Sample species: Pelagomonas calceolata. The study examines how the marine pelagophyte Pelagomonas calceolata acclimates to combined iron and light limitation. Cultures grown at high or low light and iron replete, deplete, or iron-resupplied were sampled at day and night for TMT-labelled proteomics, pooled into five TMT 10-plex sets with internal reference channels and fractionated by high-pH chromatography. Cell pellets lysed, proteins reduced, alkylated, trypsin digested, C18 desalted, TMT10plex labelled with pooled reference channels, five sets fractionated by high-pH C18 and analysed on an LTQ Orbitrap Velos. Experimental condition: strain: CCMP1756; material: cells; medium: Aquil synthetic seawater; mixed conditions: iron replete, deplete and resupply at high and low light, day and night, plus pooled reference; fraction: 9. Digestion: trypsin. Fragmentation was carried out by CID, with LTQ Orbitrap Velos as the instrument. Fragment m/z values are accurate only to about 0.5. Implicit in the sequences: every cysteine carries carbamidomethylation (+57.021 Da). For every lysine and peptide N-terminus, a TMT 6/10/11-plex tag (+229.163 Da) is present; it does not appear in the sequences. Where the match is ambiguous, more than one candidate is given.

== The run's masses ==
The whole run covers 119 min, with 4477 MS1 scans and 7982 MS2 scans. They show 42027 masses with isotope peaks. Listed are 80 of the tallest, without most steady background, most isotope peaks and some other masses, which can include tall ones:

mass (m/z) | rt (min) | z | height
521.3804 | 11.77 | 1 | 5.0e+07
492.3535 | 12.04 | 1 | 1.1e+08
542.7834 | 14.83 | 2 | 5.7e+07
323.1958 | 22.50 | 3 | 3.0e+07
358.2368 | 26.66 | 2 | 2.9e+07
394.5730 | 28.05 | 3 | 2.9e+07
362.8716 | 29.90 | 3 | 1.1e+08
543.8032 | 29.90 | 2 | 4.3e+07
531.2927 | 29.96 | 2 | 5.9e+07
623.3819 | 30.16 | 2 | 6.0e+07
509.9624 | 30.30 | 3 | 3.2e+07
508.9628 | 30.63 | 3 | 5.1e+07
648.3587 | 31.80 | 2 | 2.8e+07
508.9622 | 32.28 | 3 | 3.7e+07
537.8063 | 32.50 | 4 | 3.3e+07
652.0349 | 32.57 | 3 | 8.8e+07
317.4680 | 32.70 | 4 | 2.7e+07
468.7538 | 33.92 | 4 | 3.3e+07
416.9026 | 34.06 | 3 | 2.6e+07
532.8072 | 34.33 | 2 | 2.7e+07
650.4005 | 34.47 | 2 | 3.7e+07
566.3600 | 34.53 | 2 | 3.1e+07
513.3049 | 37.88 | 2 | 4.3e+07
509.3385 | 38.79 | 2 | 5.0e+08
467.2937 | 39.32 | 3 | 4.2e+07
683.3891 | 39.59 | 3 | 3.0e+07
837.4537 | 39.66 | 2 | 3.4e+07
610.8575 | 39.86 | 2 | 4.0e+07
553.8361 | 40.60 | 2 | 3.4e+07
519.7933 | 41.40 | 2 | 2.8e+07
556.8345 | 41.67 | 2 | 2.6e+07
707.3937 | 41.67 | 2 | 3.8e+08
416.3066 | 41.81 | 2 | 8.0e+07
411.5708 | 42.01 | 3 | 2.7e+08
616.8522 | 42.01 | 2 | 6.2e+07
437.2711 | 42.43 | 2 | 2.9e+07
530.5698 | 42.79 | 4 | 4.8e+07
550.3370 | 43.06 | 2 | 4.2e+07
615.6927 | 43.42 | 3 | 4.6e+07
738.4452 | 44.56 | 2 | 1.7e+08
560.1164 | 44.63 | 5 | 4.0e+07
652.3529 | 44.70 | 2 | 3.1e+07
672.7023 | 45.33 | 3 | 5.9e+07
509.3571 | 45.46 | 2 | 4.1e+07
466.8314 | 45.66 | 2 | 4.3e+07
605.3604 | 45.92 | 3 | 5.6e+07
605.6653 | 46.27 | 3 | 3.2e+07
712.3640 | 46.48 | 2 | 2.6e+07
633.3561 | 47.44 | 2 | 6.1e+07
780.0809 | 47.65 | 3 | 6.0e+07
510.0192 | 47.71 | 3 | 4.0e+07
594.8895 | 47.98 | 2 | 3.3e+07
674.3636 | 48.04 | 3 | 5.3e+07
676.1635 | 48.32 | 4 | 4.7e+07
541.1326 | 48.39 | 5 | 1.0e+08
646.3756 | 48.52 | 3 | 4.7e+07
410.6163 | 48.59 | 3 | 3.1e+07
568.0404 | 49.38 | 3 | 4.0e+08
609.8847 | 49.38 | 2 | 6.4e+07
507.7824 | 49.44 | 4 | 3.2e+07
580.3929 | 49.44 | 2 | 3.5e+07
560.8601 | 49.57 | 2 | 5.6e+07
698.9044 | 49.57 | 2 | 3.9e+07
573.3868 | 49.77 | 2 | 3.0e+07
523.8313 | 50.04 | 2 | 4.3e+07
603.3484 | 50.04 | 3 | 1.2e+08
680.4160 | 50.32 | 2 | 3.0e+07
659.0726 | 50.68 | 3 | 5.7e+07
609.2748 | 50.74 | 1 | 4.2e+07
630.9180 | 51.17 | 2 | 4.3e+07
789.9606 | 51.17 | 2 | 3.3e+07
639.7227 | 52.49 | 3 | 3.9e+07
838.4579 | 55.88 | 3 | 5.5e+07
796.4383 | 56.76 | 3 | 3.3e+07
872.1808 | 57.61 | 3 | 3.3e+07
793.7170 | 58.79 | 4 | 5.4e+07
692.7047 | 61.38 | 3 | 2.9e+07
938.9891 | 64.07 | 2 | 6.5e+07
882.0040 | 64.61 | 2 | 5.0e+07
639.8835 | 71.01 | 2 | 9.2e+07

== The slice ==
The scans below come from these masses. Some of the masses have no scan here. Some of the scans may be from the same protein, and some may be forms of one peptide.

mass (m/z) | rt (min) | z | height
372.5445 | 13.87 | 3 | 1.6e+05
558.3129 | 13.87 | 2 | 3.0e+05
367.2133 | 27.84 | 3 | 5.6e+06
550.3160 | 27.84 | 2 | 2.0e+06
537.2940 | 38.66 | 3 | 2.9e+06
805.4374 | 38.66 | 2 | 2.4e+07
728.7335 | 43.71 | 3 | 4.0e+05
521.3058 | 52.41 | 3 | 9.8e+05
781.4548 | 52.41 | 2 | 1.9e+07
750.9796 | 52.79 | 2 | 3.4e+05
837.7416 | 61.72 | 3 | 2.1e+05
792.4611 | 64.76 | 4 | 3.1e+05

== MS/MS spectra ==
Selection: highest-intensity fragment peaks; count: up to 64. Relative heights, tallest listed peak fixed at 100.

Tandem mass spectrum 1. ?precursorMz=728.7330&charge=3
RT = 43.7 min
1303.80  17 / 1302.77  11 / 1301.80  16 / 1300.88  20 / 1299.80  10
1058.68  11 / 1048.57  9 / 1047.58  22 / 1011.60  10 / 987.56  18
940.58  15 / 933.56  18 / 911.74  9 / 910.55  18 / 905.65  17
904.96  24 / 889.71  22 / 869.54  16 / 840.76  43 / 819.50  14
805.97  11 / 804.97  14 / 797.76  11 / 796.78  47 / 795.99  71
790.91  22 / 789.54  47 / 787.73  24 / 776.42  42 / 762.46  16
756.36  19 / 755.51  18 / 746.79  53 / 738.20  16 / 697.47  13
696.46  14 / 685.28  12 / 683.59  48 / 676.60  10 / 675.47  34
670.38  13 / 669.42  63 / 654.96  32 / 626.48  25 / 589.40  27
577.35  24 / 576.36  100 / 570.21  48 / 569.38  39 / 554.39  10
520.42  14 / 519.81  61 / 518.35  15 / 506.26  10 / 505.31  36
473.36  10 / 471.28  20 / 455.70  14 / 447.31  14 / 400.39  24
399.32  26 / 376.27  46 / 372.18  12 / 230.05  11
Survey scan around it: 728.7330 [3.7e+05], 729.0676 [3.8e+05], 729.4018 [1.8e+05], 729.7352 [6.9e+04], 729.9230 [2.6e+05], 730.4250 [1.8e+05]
Best match: AHVMEIQVNGGGSVAEK - firm, 99%
Peak annotations:
1303.80  17 (?) / 1302.77  11 (?) / 1301.80  16 (?) / 1300.88  20 (?) / 1299.80  10 (?)
1058.68  11 (?) / 1048.57  9 (y9 M+1) / 1047.58  22 (y9) / 1011.60  10 (?) / 987.56  18 (?)
940.58  15 (?) / 933.56  18 (y8) / 911.74  9 (b6 M+1) / 910.55  18 (b6) / 905.65  17 (?)
904.96  24 (b16(2+)) / 889.71  22 (?) / 869.54  16 (?) / 840.76  43 (b15(2+)) / 819.50  14 (y6)
805.97  11 (?) / 804.97  14 (b14(2+)) / 797.76  11 (?) / 796.78  47 (?) / 795.99  71 (b14-18(2+))
790.91  22 (?) / 789.54  47 (?) / 787.73  24 (?) / 776.42  42 (?) / 762.46  16 (y5)
756.36  19 (?) / 755.51  18 (b13(2+)) / 746.79  53 (?) / 738.20  16 (?) / 697.47  13 (?)
696.46  14 (?) / 685.28  12 (?) / 683.59  48 (b11(2+)) / 676.60  10 (y4 M+1) / 675.47  34 (y4)
670.38  13 (?) / 669.42  63 (?) / 654.96  32 (b10(2+)) / 626.48  25 (b9(2+)) / 589.40  27 (?)
577.35  24 (y3 M+1) / 576.36  100 (y3) / 570.21  48 (?) / 569.38  39 (b8(2+)) / 554.39  10 (?)
520.42  14 (?) / 519.81  61 (b7(2+)) / 518.35  15 (?) / 506.26  10 (y2 M+1) / 505.31  36 (y2)
473.36  10 (?) / 471.28  20 (?) / 455.70  14 (b6(2+)) / 447.31  14 (?) / 400.39  24 (?)
399.32  26 (b5(2+)) / 376.27  46 (y1) / 372.18  12 (?) / 230.05  11 (?)

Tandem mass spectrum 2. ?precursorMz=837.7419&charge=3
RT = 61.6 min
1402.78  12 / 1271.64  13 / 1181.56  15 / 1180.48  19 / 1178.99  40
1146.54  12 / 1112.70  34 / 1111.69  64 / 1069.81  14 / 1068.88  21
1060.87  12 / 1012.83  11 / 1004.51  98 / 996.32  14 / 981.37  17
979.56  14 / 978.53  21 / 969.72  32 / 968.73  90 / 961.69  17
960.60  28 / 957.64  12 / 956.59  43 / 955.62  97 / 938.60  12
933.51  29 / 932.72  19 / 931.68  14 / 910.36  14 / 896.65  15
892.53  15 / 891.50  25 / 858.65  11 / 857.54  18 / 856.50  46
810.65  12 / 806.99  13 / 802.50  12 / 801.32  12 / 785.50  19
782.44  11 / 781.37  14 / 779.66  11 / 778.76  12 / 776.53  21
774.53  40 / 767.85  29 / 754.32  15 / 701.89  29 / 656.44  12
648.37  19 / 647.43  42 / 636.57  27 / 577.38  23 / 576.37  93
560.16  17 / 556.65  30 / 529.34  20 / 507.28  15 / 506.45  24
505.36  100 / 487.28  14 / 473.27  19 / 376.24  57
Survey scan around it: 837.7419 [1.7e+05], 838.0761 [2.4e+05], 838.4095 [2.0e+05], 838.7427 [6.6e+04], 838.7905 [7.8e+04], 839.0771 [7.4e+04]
Best match: GWSGPAAVGVCMMSDEAAEK - firm, 99%
Peak annotations:
1402.78  12 (b12) / 1271.64  13 (b11) / 1181.56  15 (?) / 1180.48  19 (?) / 1178.99  40 (?)
1146.54  12 (?) / 1112.70  34 (b10 M+1) / 1111.69  64 (b10) / 1069.81  14 (?) / 1068.88  21 (?)
1060.87  12 (?) / 1012.83  11 (?) / 1004.51  98 (?) / 996.32  14 (?) / 981.37  17 (?)
979.56  14 (y7 M+1) / 978.53  21 (y7) / 969.72  32 (?) / 968.73  90 (b17(2+)) / 961.69  17 (?)
960.60  28 (?) / 957.64  12 (?) / 956.59  43 (b8 M+1) / 955.62  97 (b8) / 938.60  12 (?)
933.51  29 (?) / 932.72  19 (?) / 931.68  14 (?) / 910.36  14 (?) / 896.65  15 (?)
892.53  15 (y6 M+1) / 891.50  25 (y6) / 858.65  11 (?) / 857.54  18 (b7 M+1) / 856.50  46 (b7)
810.65  12 (?) / 806.99  13 (?) / 802.50  12 (?) / 801.32  12 (?) / 785.50  19 (b6)
782.44  11 (?) / 781.37  14 (?) / 779.66  11 (?) / 778.76  12 (y12(2+)) / 776.53  21 (y5)
774.53  40 (?) / 767.85  29 (b13(2+)) / 754.32  15 (?) / 701.89  29 (b12(2+)) / 656.44  12 (?)
648.37  19 (y4 M+1) / 647.43  42 (y4) / 636.57  27 (b11(2+)) / 577.38  23 (y3 M+1) / 576.37  93 (y3)
560.16  17 (?) / 556.65  30 (b10(2+)) / 529.34  20 (?) / 507.28  15 (?) / 506.45  24 (y2 M+1)
505.36  100 (y2) / 487.28  14 (?) / 473.27  19 (b2) / 376.24  57 (y1)

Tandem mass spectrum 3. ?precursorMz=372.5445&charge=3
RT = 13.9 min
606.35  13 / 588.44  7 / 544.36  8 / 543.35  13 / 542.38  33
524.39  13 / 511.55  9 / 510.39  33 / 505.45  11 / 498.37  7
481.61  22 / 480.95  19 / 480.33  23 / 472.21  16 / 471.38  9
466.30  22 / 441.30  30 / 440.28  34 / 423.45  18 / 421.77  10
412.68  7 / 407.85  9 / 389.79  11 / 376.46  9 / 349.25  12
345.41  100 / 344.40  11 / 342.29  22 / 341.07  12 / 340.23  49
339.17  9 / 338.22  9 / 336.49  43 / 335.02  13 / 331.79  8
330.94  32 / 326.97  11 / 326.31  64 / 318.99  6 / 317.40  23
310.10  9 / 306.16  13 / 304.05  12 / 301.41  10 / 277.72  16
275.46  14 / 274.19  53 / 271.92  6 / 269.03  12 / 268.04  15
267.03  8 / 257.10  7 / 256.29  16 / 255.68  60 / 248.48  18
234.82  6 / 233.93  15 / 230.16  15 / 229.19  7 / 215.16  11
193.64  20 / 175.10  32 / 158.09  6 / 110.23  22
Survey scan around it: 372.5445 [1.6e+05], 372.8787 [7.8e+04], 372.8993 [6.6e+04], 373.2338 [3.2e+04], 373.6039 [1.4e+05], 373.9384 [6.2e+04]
Best match: AGM(ox)THVVR - good, 90%
Peak annotations:
606.35  13 (b4) / 588.44  7 (b4-18) / 544.36  8 (?) / 543.35  13 (?) / 542.38  33 (?)
524.39  13 (?) / 511.55  9 (y4 M+1) / 510.39  33 (y4) / 505.45  11 (?) / 498.37  7 (?)
481.61  22 (?) / 480.95  19 (?) / 480.33  23 (?) / 472.21  16 (?) / 471.38  9 (b7(2+))
466.30  22 (?) / 441.30  30 (?) / 440.28  34 (?) / 423.45  18 (?) / 421.77  10 (b6(2+))
412.68  7 (b6-18(2+)) / 407.85  9 (?) / 389.79  11 (?) / 376.46  9 (?) / 349.25  12 (?)
345.41  100 (?) / 344.40  11 (?) / 342.29  22 (?) / 341.07  12 (?) / 340.23  49 (b2-18)
339.17  9 (?) / 338.22  9 (?) / 336.49  43 (?) / 335.02  13 (?) / 331.79  8 (?)
330.94  32 (?) / 326.97  11 (?) / 326.31  64 (?) / 318.99  6 (?) / 317.40  23 (?)
310.10  9 (?) / 306.16  13 (y5(2+)) / 304.05  12 (?) / 301.41  10 (?) / 277.72  16 (?)
275.46  14 (?) / 274.19  53 (y2) / 271.92  6 (?) / 269.03  12 (?) / 268.04  15 (?)
267.03  8 (?) / 257.10  7 (?) / 256.29  16 (?) / 255.68  60 (y4(2+)) / 248.48  18 (?)
234.82  6 (?) / 233.93  15 (?) / 230.16  15 (?) / 229.19  7 (?) / 215.16  11 (?)
193.64  20 (?) / 175.10  32 (y1) / 158.09  6 (y1-17) / 110.23  22 (Imm-H)

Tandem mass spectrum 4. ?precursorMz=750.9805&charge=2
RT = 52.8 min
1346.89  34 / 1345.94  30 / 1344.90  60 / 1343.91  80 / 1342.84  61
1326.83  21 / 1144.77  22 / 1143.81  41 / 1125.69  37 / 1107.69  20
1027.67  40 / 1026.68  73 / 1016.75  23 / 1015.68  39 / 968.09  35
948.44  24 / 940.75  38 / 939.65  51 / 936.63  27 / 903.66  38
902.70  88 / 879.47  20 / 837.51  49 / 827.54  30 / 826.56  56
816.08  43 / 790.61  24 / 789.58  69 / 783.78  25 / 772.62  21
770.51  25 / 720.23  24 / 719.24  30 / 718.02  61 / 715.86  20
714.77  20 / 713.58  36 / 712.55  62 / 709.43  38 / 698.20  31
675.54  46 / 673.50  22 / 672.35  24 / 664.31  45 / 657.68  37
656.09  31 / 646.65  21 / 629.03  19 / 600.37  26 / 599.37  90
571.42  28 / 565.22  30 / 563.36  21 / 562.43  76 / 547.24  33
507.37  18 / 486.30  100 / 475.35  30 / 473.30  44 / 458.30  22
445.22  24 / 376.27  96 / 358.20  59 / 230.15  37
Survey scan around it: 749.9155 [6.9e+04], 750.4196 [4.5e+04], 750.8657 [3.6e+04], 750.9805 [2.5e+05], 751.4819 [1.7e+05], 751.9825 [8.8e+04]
Best match: QQILNLSVK - firm, 99%
Peak annotations:
1346.89  34 (?) / 1345.94  30 (?) / 1344.90  60 (?) / 1343.91  80 (?) / 1342.84  61 (?)
1326.83  21 (?) / 1144.77  22 (y8 M+1) / 1143.81  41 (y8) / 1125.69  37 (b8) / 1107.69  20 (b8-18)
1027.67  40 (b7 M+1) / 1026.68  73 (b7) / 1016.75  23 (y7 M+1) / 1015.68  39 (y7) / 968.09  35 (?)
948.44  24 (?) / 940.75  38 (b6 M+1) / 939.65  51 (b6) / 936.63  27 (?) / 903.66  38 (y6 M+1)
902.70  88 (y6) / 879.47  20 (?) / 837.51  49 (?) / 827.54  30 (b5 M+1) / 826.56  56 (b5)
816.08  43 (?) / 790.61  24 (y5 M+1) / 789.58  69 (y5) / 783.78  25 (?) / 772.62  21 (y5-17)
770.51  25 (?) / 720.23  24 (?) / 719.24  30 (?) / 718.02  61 (?) / 715.86  20 (?)
714.77  20 (?) / 713.58  36 (b4 M+1) / 712.55  62 (b4) / 709.43  38 (?) / 698.20  31 (?)
675.54  46 (y4) / 673.50  22 (?) / 672.35  24 (?) / 664.31  45 (?) / 657.68  37 (?)
656.09  31 (?) / 646.65  21 (?) / 629.03  19 (?) / 600.37  26 (b3 M+1) / 599.37  90 (b3)
571.42  28 (a3) / 565.22  30 (?) / 563.36  21 (y3 M+1) / 562.43  76 (y3) / 547.24  33 (?)
507.37  18 (?) / 486.30  100 (b2) / 475.35  30 (y2) / 473.30  44 (?) / 458.30  22 (a2 or y2-17)
445.22  24 (?) / 376.27  96 (y1) / 358.20  59 (b1) / 230.15  37 (?)

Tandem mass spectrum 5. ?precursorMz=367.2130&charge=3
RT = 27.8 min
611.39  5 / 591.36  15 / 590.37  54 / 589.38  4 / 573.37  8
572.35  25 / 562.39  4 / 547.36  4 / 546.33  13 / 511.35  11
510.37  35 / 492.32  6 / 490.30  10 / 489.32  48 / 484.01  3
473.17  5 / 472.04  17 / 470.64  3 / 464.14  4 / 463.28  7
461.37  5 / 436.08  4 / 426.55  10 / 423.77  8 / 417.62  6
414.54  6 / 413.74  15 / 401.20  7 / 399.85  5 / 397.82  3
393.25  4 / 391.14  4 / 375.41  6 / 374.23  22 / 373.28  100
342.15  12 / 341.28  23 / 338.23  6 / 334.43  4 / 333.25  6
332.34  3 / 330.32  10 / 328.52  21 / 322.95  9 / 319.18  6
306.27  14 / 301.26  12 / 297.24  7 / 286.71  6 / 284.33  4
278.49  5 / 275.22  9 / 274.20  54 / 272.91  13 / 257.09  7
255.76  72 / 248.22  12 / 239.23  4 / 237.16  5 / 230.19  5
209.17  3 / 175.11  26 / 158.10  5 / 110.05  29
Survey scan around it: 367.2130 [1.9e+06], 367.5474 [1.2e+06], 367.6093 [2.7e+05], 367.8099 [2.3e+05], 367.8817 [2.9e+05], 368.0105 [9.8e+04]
Relative to scan 3, the neutral mass is about 15.99 Da lighter. Recurring here: scan 3's y1, y2, y4, y4(2+) and y5(2+). Shifted by that mass, divided by the ion's charge: scan 3's b4 to 590.37, b6(2+) to 413.74, b7(2+) to 463.28.
Best match: AGMTHVVR - firm, 99%
Peak annotations:
611.39  5 (y5) / 591.36  15 (b4 M+1) / 590.37  54 (b4) / 589.38  4 (?) / 573.37  8 (b4-18 M+1)
572.35  25 (b4-18) / 562.39  4 (?) / 547.36  4 (?) / 546.33  13 (?) / 511.35  11 (y4 M+1)
510.37  35 (y4) / 492.32  6 (?) / 490.30  10 (b3 M+1) / 489.32  48 (b3) / 484.01  3 (?)
473.17  5 (?) / 472.04  17 (?) / 470.64  3 (?) / 464.14  4 (?) / 463.28  7 (b7(2+))
461.37  5 (a3) / 436.08  4 (?) / 426.55  10 (?) / 423.77  8 (?) / 417.62  6 (?)
414.54  6 (?) / 413.74  15 (b6(2+)) / 401.20  7 (?) / 399.85  5 (?) / 397.82  3 (?)
393.25  4 (?) / 391.14  4 (?) / 375.41  6 (?) / 374.23  22 (y3 M+1) / 373.28  100 (y3)
342.15  12 (?) / 341.28  23 (?) / 338.23  6 (?) / 334.43  4 (?) / 333.25  6 (?)
332.34  3 (?) / 330.32  10 (a2) / 328.52  21 (?) / 322.95  9 (?) / 319.18  6 (?)
306.27  14 (y5(2+)) / 301.26  12 (b1) / 297.24  7 (?) / 286.71  6 (?) / 284.33  4 (?)
278.49  5 (?) / 275.22  9 (?) / 274.20  54 (y2) / 272.91  13 (?) / 257.09  7 (?)
255.76  72 (y4(2+)) / 248.22  12 (?) / 239.23  4 (?) / 237.16  5 (?) / 230.19  5 (?)
209.17  3 (?) / 175.11  26 (y1) / 158.10  5 (y1-17) / 110.05  29 (Imm-H)

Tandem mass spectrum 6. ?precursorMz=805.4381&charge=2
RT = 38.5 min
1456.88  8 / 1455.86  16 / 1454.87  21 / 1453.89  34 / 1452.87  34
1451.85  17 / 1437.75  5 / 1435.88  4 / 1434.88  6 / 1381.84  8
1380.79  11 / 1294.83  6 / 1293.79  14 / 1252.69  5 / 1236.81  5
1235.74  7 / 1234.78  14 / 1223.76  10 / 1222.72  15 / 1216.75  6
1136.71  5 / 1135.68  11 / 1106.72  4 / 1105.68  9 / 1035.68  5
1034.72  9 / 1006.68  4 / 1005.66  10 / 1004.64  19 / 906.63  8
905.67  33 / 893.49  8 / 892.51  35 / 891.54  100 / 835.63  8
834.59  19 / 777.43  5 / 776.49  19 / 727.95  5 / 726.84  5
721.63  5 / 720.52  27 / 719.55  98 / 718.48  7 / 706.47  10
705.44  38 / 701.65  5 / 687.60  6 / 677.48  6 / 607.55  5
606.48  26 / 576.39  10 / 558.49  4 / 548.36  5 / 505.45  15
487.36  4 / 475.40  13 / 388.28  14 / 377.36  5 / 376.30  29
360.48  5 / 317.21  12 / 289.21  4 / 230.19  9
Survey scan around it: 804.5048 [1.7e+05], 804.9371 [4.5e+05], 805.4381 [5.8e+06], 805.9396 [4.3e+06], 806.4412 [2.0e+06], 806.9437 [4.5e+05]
Best match: SASTEADLTEK - firm, 99%
Peak annotations:
1456.88  8 (?) / 1455.86  16 (?) / 1454.87  21 (?) / 1453.89  34 (?) / 1452.87  34 (?)
1451.85  17 (?) / 1437.75  5 (?) / 1435.88  4 (?) / 1434.88  6 (?) / 1381.84  8 (?)
1380.79  11 (?) / 1294.83  6 (y10 M+1) / 1293.79  14 (y10) / 1252.69  5 (?) / 1236.81  5 (?)
1235.74  7 (b10 M+1) / 1234.78  14 (b10) / 1223.76  10 (y9 M+1) / 1222.72  15 (y9) / 1216.75  6 (b10-18)
1136.71  5 (y8 M+1) / 1135.68  11 (y8) / 1106.72  4 (b9 M+1) / 1105.68  9 (b9) / 1035.68  5 (y7 M+1)
1034.72  9 (y7) / 1006.68  4 (?) / 1005.66  10 (b8 M+1) / 1004.64  19 (b8) / 906.63  8 (y6 M+1)
905.67  33 (y6) / 893.49  8 (?) / 892.51  35 (b7 M+1) / 891.54  100 (b7) / 835.63  8 (y5 M+1)
834.59  19 (y5) / 777.43  5 (b6 M+1) / 776.49  19 (b6) / 727.95  5 (?) / 726.84  5 (?)
721.63  5 (?) / 720.52  27 (y4 M+1) / 719.55  98 (y4) / 718.48  7 (?) / 706.47  10 (b5 M+1)
705.44  38 (b5) / 701.65  5 (y4-18) / 687.60  6 (b5-18) / 677.48  6 (a5) / 607.55  5 (y3 M+1)
606.48  26 (y3) / 576.39  10 (b4) / 558.49  4 (b4-18) / 548.36  5 (a4) / 505.45  15 (y2)
487.36  4 (y2-18) / 475.40  13 (b3) / 388.28  14 (b2) / 377.36  5 (y1 M+1) / 376.30  29 (y1)
360.48  5 (a2) / 317.21  12 (b1) / 289.21  4 (a1) / 230.19  9 (?)

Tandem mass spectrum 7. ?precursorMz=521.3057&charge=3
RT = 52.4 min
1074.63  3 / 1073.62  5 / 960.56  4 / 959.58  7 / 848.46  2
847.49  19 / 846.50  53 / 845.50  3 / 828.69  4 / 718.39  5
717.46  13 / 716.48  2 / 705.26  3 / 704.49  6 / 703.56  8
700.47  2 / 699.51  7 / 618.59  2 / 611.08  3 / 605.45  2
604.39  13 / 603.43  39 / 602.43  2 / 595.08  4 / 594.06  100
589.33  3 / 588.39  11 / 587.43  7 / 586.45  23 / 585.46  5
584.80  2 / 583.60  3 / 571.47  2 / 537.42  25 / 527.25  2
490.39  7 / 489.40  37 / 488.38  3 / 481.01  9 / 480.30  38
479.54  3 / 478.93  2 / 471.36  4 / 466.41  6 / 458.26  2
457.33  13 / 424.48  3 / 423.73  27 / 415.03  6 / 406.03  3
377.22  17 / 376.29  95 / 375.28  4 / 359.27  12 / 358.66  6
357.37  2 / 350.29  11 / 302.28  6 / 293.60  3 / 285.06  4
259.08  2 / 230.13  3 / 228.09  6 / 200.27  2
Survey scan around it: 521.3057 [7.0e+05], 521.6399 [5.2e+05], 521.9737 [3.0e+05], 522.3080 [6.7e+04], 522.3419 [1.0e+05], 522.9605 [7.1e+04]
Best match: VQMEEINLK - firm, 99%
Peak annotations:
1074.63  3 (b7 M+1) / 1073.62  5 (b7) / 960.56  4 (b6 M+1) / 959.58  7 (b6) / 848.46  2 (?)
847.49  19 (b5 M+1) / 846.50  53 (b5) / 845.50  3 (y5) / 828.69  4 (?) / 718.39  5 (b4 M+1)
717.46  13 (b4) / 716.48  2 (y4) / 705.26  3 (?) / 704.49  6 (?) / 703.56  8 (?)
700.47  2 (?) / 699.51  7 (?) / 618.59  2 (?) / 611.08  3 (?) / 605.45  2 (?)
604.39  13 (y3 M+1) / 603.43  39 (y3) / 602.43  2 (?) / 595.08  4 (?) / 594.06  100 (b8(2+))
589.33  3 (b3 M+1) / 588.39  11 (b3) / 587.43  7 (y3-17 M+1) / 586.45  23 (y3-17) / 585.46  5 (?)
584.80  2 (?) / 583.60  3 (?) / 571.47  2 (?) / 537.42  25 (b7(2+)) / 527.25  2 (?)
490.39  7 (y2 M+1) / 489.40  37 (y2) / 488.38  3 (?) / 481.01  9 (?) / 480.30  38 (b6(2+))
479.54  3 (?) / 478.93  2 (?) / 471.36  4 (?) / 466.41  6 (?) / 458.26  2 (b2 M+1)
457.33  13 (b2) / 424.48  3 (?) / 423.73  27 (b5(2+) or y5(2+)) / 415.03  6 (?) / 406.03  3 (?)
377.22  17 (y1 M+1) / 376.29  95 (y1) / 375.28  4 (?) / 359.27  12 (?) / 358.66  6 (?)
357.37  2 (?) / 350.29  11 (b4-18(2+) or y4-17(2+)) / 302.28  6 (y3(2+)) / 293.60  3 (?) / 285.06  4 (?)
259.08  2 (?) / 230.13  3 (?) / 228.09  6 (?) / 200.27  2 (?)

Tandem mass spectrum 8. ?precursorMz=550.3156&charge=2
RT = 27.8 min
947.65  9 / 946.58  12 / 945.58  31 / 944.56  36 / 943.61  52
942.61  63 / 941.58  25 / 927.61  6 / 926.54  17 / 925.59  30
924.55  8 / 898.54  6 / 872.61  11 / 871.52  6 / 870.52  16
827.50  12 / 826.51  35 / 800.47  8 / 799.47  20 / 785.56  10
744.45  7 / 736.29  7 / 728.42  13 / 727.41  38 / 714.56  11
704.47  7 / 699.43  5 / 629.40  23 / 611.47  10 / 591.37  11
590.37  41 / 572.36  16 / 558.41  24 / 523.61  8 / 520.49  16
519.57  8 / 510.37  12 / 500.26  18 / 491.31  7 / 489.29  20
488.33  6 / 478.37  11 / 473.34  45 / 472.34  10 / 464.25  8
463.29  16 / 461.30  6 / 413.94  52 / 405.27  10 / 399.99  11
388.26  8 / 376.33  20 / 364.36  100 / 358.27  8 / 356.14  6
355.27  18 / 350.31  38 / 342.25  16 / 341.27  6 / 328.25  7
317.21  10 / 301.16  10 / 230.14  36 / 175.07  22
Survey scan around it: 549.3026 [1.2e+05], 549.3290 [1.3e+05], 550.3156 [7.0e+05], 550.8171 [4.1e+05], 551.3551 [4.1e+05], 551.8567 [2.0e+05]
Same neutral mass as scan 5, in a different charge state and at about the same time. Shared peaks include that scan's b1, b3, b4, b6(2+), y1, y4 and y5.
Best match: AGMTHVVR - firm, 99%
Peak annotations:
947.65  9 (?) / 946.58  12 (?) / 945.58  31 (?) / 944.56  36 (?) / 943.61  52 (?)
942.61  63 (?) / 941.58  25 (?) / 927.61  6 (?) / 926.54  17 (b7 M+1) / 925.59  30 (b7)
924.55  8 (?) / 898.54  6 (?) / 872.61  11 (?) / 871.52  6 (?) / 870.52  16 (?)
827.50  12 (b6 M+1) / 826.51  35 (b6) / 800.47  8 (y7 M+1) / 799.47  20 (y7) / 785.56  10 (?)
744.45  7 (?) / 736.29  7 (?) / 728.42  13 (b5 M+1) / 727.41  38 (b5) / 714.56  11 (?)
704.47  7 (?) / 699.43  5 (a5) / 629.40  23 (?) / 611.47  10 (y5) / 591.37  11 (b4 M+1)
590.37  41 (b4) / 572.36  16 (b4-18) / 558.41  24 (?) / 523.61  8 (?) / 520.49  16 (?)
519.57  8 (?) / 510.37  12 (y4) / 500.26  18 (?) / 491.31  7 (?) / 489.29  20 (b3)
488.33  6 (?) / 478.37  11 (?) / 473.34  45 (?) / 472.34  10 (?) / 464.25  8 (?)
463.29  16 (?) / 461.30  6 (a3) / 413.94  52 (b6(2+)) / 405.27  10 (?) / 399.99  11 (?)
388.26  8 (?) / 376.33  20 (?) / 364.36  100 (b5(2+)) / 358.27  8 (b2) / 356.14  6 (y3-18 M+1)
355.27  18 (y3-18) / 350.31  38 (?) / 342.25  16 (?) / 341.27  6 (b2-17) / 328.25  7 (?)
317.21  10 (?) / 301.16  10 (b1) / 230.14  36 (?) / 175.07  22 (y1)

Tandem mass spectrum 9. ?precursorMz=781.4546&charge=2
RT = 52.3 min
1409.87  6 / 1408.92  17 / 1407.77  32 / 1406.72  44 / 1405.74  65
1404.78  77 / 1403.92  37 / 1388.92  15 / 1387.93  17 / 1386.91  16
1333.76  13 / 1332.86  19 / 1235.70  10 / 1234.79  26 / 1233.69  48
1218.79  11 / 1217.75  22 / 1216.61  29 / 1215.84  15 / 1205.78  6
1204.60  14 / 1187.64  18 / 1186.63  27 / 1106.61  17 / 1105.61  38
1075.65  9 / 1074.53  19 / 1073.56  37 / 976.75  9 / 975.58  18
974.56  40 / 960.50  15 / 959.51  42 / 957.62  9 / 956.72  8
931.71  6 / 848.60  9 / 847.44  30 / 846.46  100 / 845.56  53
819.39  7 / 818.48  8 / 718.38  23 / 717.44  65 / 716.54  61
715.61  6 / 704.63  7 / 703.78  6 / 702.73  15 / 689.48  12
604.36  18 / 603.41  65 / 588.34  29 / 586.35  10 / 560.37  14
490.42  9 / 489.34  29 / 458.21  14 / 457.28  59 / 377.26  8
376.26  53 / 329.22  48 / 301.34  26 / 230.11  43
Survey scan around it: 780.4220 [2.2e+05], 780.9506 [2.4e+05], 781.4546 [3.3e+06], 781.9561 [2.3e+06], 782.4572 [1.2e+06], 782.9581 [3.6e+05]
The same neutral mass as scan 7, at another charge and at about the same time. Shared peaks include scan 7's b5, b6, b7, y1, y2, y3, y4 and y5.
Best match: VQMEEINLK - firm, 99%
Peak annotations:
1409.87  6 (?) / 1408.92  17 (?) / 1407.77  32 (?) / 1406.72  44 (?) / 1405.74  65 (?)
1404.78  77 (?) / 1403.92  37 (?) / 1388.92  15 (?) / 1387.93  17 (?) / 1386.91  16 (?)
1333.76  13 (?) / 1332.86  19 (?) / 1235.70  10 (?) / 1234.79  26 (y8 M+1) / 1233.69  48 (y8)
1218.79  11 (?) / 1217.75  22 (y8-17 M+1) / 1216.61  29 (y8-17) / 1215.84  15 (?) / 1205.78  6 (?)
1204.60  14 (?) / 1187.64  18 (b8 M+1) / 1186.63  27 (b8) / 1106.61  17 (y7 M+1) / 1105.61  38 (y7)
1075.65  9 (?) / 1074.53  19 (b7 M+1) / 1073.56  37 (b7) / 976.75  9 (?) / 975.58  18 (y6 M+1)
974.56  40 (y6) / 960.50  15 (b6 M+1) / 959.51  42 (b6) / 957.62  9 (y6-17) / 956.72  8 (y6-18)
931.71  6 (?) / 848.60  9 (?) / 847.44  30 (b5 M+1) / 846.46  100 (b5) / 845.56  53 (y5)
819.39  7 (?) / 818.48  8 (a5) / 718.38  23 (b4 M+1) / 717.44  65 (b4) / 716.54  61 (y4)
715.61  6 (?) / 704.63  7 (?) / 703.78  6 (?) / 702.73  15 (?) / 689.48  12 (?)
604.36  18 (y3 M+1) / 603.41  65 (y3) / 588.34  29 (b3) / 586.35  10 (y3-17) / 560.37  14 (a3)
490.42  9 (y2 M+1) / 489.34  29 (y2) / 458.21  14 (b2 M+1) / 457.28  59 (b2) / 377.26  8 (y1 M+1)
376.26  53 (y1) / 329.22  48 (b1) / 301.34  26 (a1) / 230.11  43 (?)

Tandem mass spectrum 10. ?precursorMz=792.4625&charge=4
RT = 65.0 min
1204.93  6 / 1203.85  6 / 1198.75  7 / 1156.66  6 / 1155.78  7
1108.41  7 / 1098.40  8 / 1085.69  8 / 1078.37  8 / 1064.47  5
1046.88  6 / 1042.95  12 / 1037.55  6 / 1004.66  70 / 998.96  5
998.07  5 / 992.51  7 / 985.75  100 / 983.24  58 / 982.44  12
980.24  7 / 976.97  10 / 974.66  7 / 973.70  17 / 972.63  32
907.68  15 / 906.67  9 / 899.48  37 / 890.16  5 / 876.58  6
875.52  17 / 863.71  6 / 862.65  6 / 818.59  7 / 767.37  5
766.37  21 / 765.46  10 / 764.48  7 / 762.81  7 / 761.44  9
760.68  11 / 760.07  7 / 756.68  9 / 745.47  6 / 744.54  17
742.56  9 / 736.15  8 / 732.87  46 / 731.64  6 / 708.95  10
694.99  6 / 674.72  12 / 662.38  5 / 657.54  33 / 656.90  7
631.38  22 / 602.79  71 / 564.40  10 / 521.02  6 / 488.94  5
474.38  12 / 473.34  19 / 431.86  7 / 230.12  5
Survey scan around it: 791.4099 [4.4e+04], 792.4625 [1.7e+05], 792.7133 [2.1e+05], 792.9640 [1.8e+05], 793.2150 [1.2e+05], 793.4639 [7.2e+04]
Best match: ESGQLIDLLPWNRPDYPLKPK - firm, 99%
Peak annotations:
1204.93  6 (?) / 1203.85  6 (y6) / 1198.75  7 (b9) / 1156.66  6 (?) / 1155.78  7 (y15(2+))
1108.41  7 (?) / 1098.40  8 (y14(2+)) / 1085.69  8 (b8) / 1078.37  8 (?) / 1064.47  5 (?)
1046.88  6 (?) / 1042.95  12 (?) / 1037.55  6 (?) / 1004.66  70 (?) / 998.96  5 (?)
998.07  5 (?) / 992.51  7 (?) / 985.75  100 (?) / 983.24  58 (?) / 982.44  12 (b15(2+))
980.24  7 (?) / 976.97  10 (?) / 974.66  7 (?) / 973.70  17 (b7 M+1) / 972.63  32 (b7)
907.68  15 (?) / 906.67  9 (?) / 899.48  37 (?) / 890.16  5 (?) / 876.58  6 (?)
875.52  17 (?) / 863.71  6 (?) / 862.65  6 (?) / 818.59  7 (?) / 767.37  5 (?)
766.37  21 (?) / 765.46  10 (?) / 764.48  7 (?) / 762.81  7 (?) / 761.44  9 (?)
760.68  11 (?) / 760.07  7 (?) / 756.68  9 (?) / 745.47  6 (b5 M+1) / 744.54  17 (b5)
742.56  9 (?) / 736.15  8 (?) / 732.87  46 (y14(3+) or b11-18(2+)) / 731.64  6 (?) / 708.95  10 (?)
694.99  6 (?) / 674.72  12 (?) / 662.38  5 (?) / 657.54  33 (y12(3+)) / 656.90  7 (?)
631.38  22 (b4) / 602.79  71 (y6(2+)) / 564.40  10 (?) / 521.02  6 (y5(2+)) / 488.94  5 (?)
474.38  12 (?) / 473.34  19 (y2) / 431.86  7 (?) / 230.12  5 (?)

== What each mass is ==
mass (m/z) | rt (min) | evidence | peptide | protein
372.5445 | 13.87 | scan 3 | AGM(ox)THVVR | 50S ribosomal protein L3, chloroplastic (A0A8J2SH30)
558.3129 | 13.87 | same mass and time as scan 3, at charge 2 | AGM(ox)THVVR | 50S ribosomal protein L3, chloroplastic (A0A8J2SH30)
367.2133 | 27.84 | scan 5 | AGMTHVVR | 50S ribosomal protein L3, chloroplastic (A0A8J2SH30)
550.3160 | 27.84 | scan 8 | AGMTHVVR | 50S ribosomal protein L3, chloroplastic (A0A8J2SH30)
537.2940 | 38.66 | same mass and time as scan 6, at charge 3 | SASTEADLTEK | 50S ribosomal protein L3, chloroplastic (A0A8J2SH30)
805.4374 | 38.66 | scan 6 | SASTEADLTEK | 50S ribosomal protein L3, chloroplastic (A0A8J2SH30)
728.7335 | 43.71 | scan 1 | AHVMEIQVNGGGSVAEK | 50S ribosomal protein L3, chloroplastic (A0A8J2SH30)
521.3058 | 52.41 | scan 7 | VQMEEINLK | 50S ribosomal protein L3, chloroplastic (A0A8J2SH30)
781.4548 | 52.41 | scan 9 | VQMEEINLK | 50S ribosomal protein L3, chloroplastic (A0A8J2SH30)
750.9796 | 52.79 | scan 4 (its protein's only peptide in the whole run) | QQILNLSVK | Clathrin/coatomer adaptor adaptin-like N-terminal domain-containing protein (A0A8J2WFS6) (rests on one peptide)
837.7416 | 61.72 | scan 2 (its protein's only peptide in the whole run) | GWSGPAAVGVCMMSDEAAEK | Aminotransferase class V domain-containing protein (A0A8J2WR20) (rests on one peptide)
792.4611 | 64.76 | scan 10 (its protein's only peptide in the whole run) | ESGQLIDLLPWNRPDYPLKPK | Uncharacterized protein (A0A8J2SPK3) (rests on one peptide)

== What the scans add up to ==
- Scans 1, 3, 5, 6, 7, 8 and 9: 4 peptides of 50S ribosomal protein L3, chloroplastic (PECAL_3P16720, A0A8J2SH30). These scans cover residues 51-58, 176-192, 294-304 and 350-358 of its 390 residues.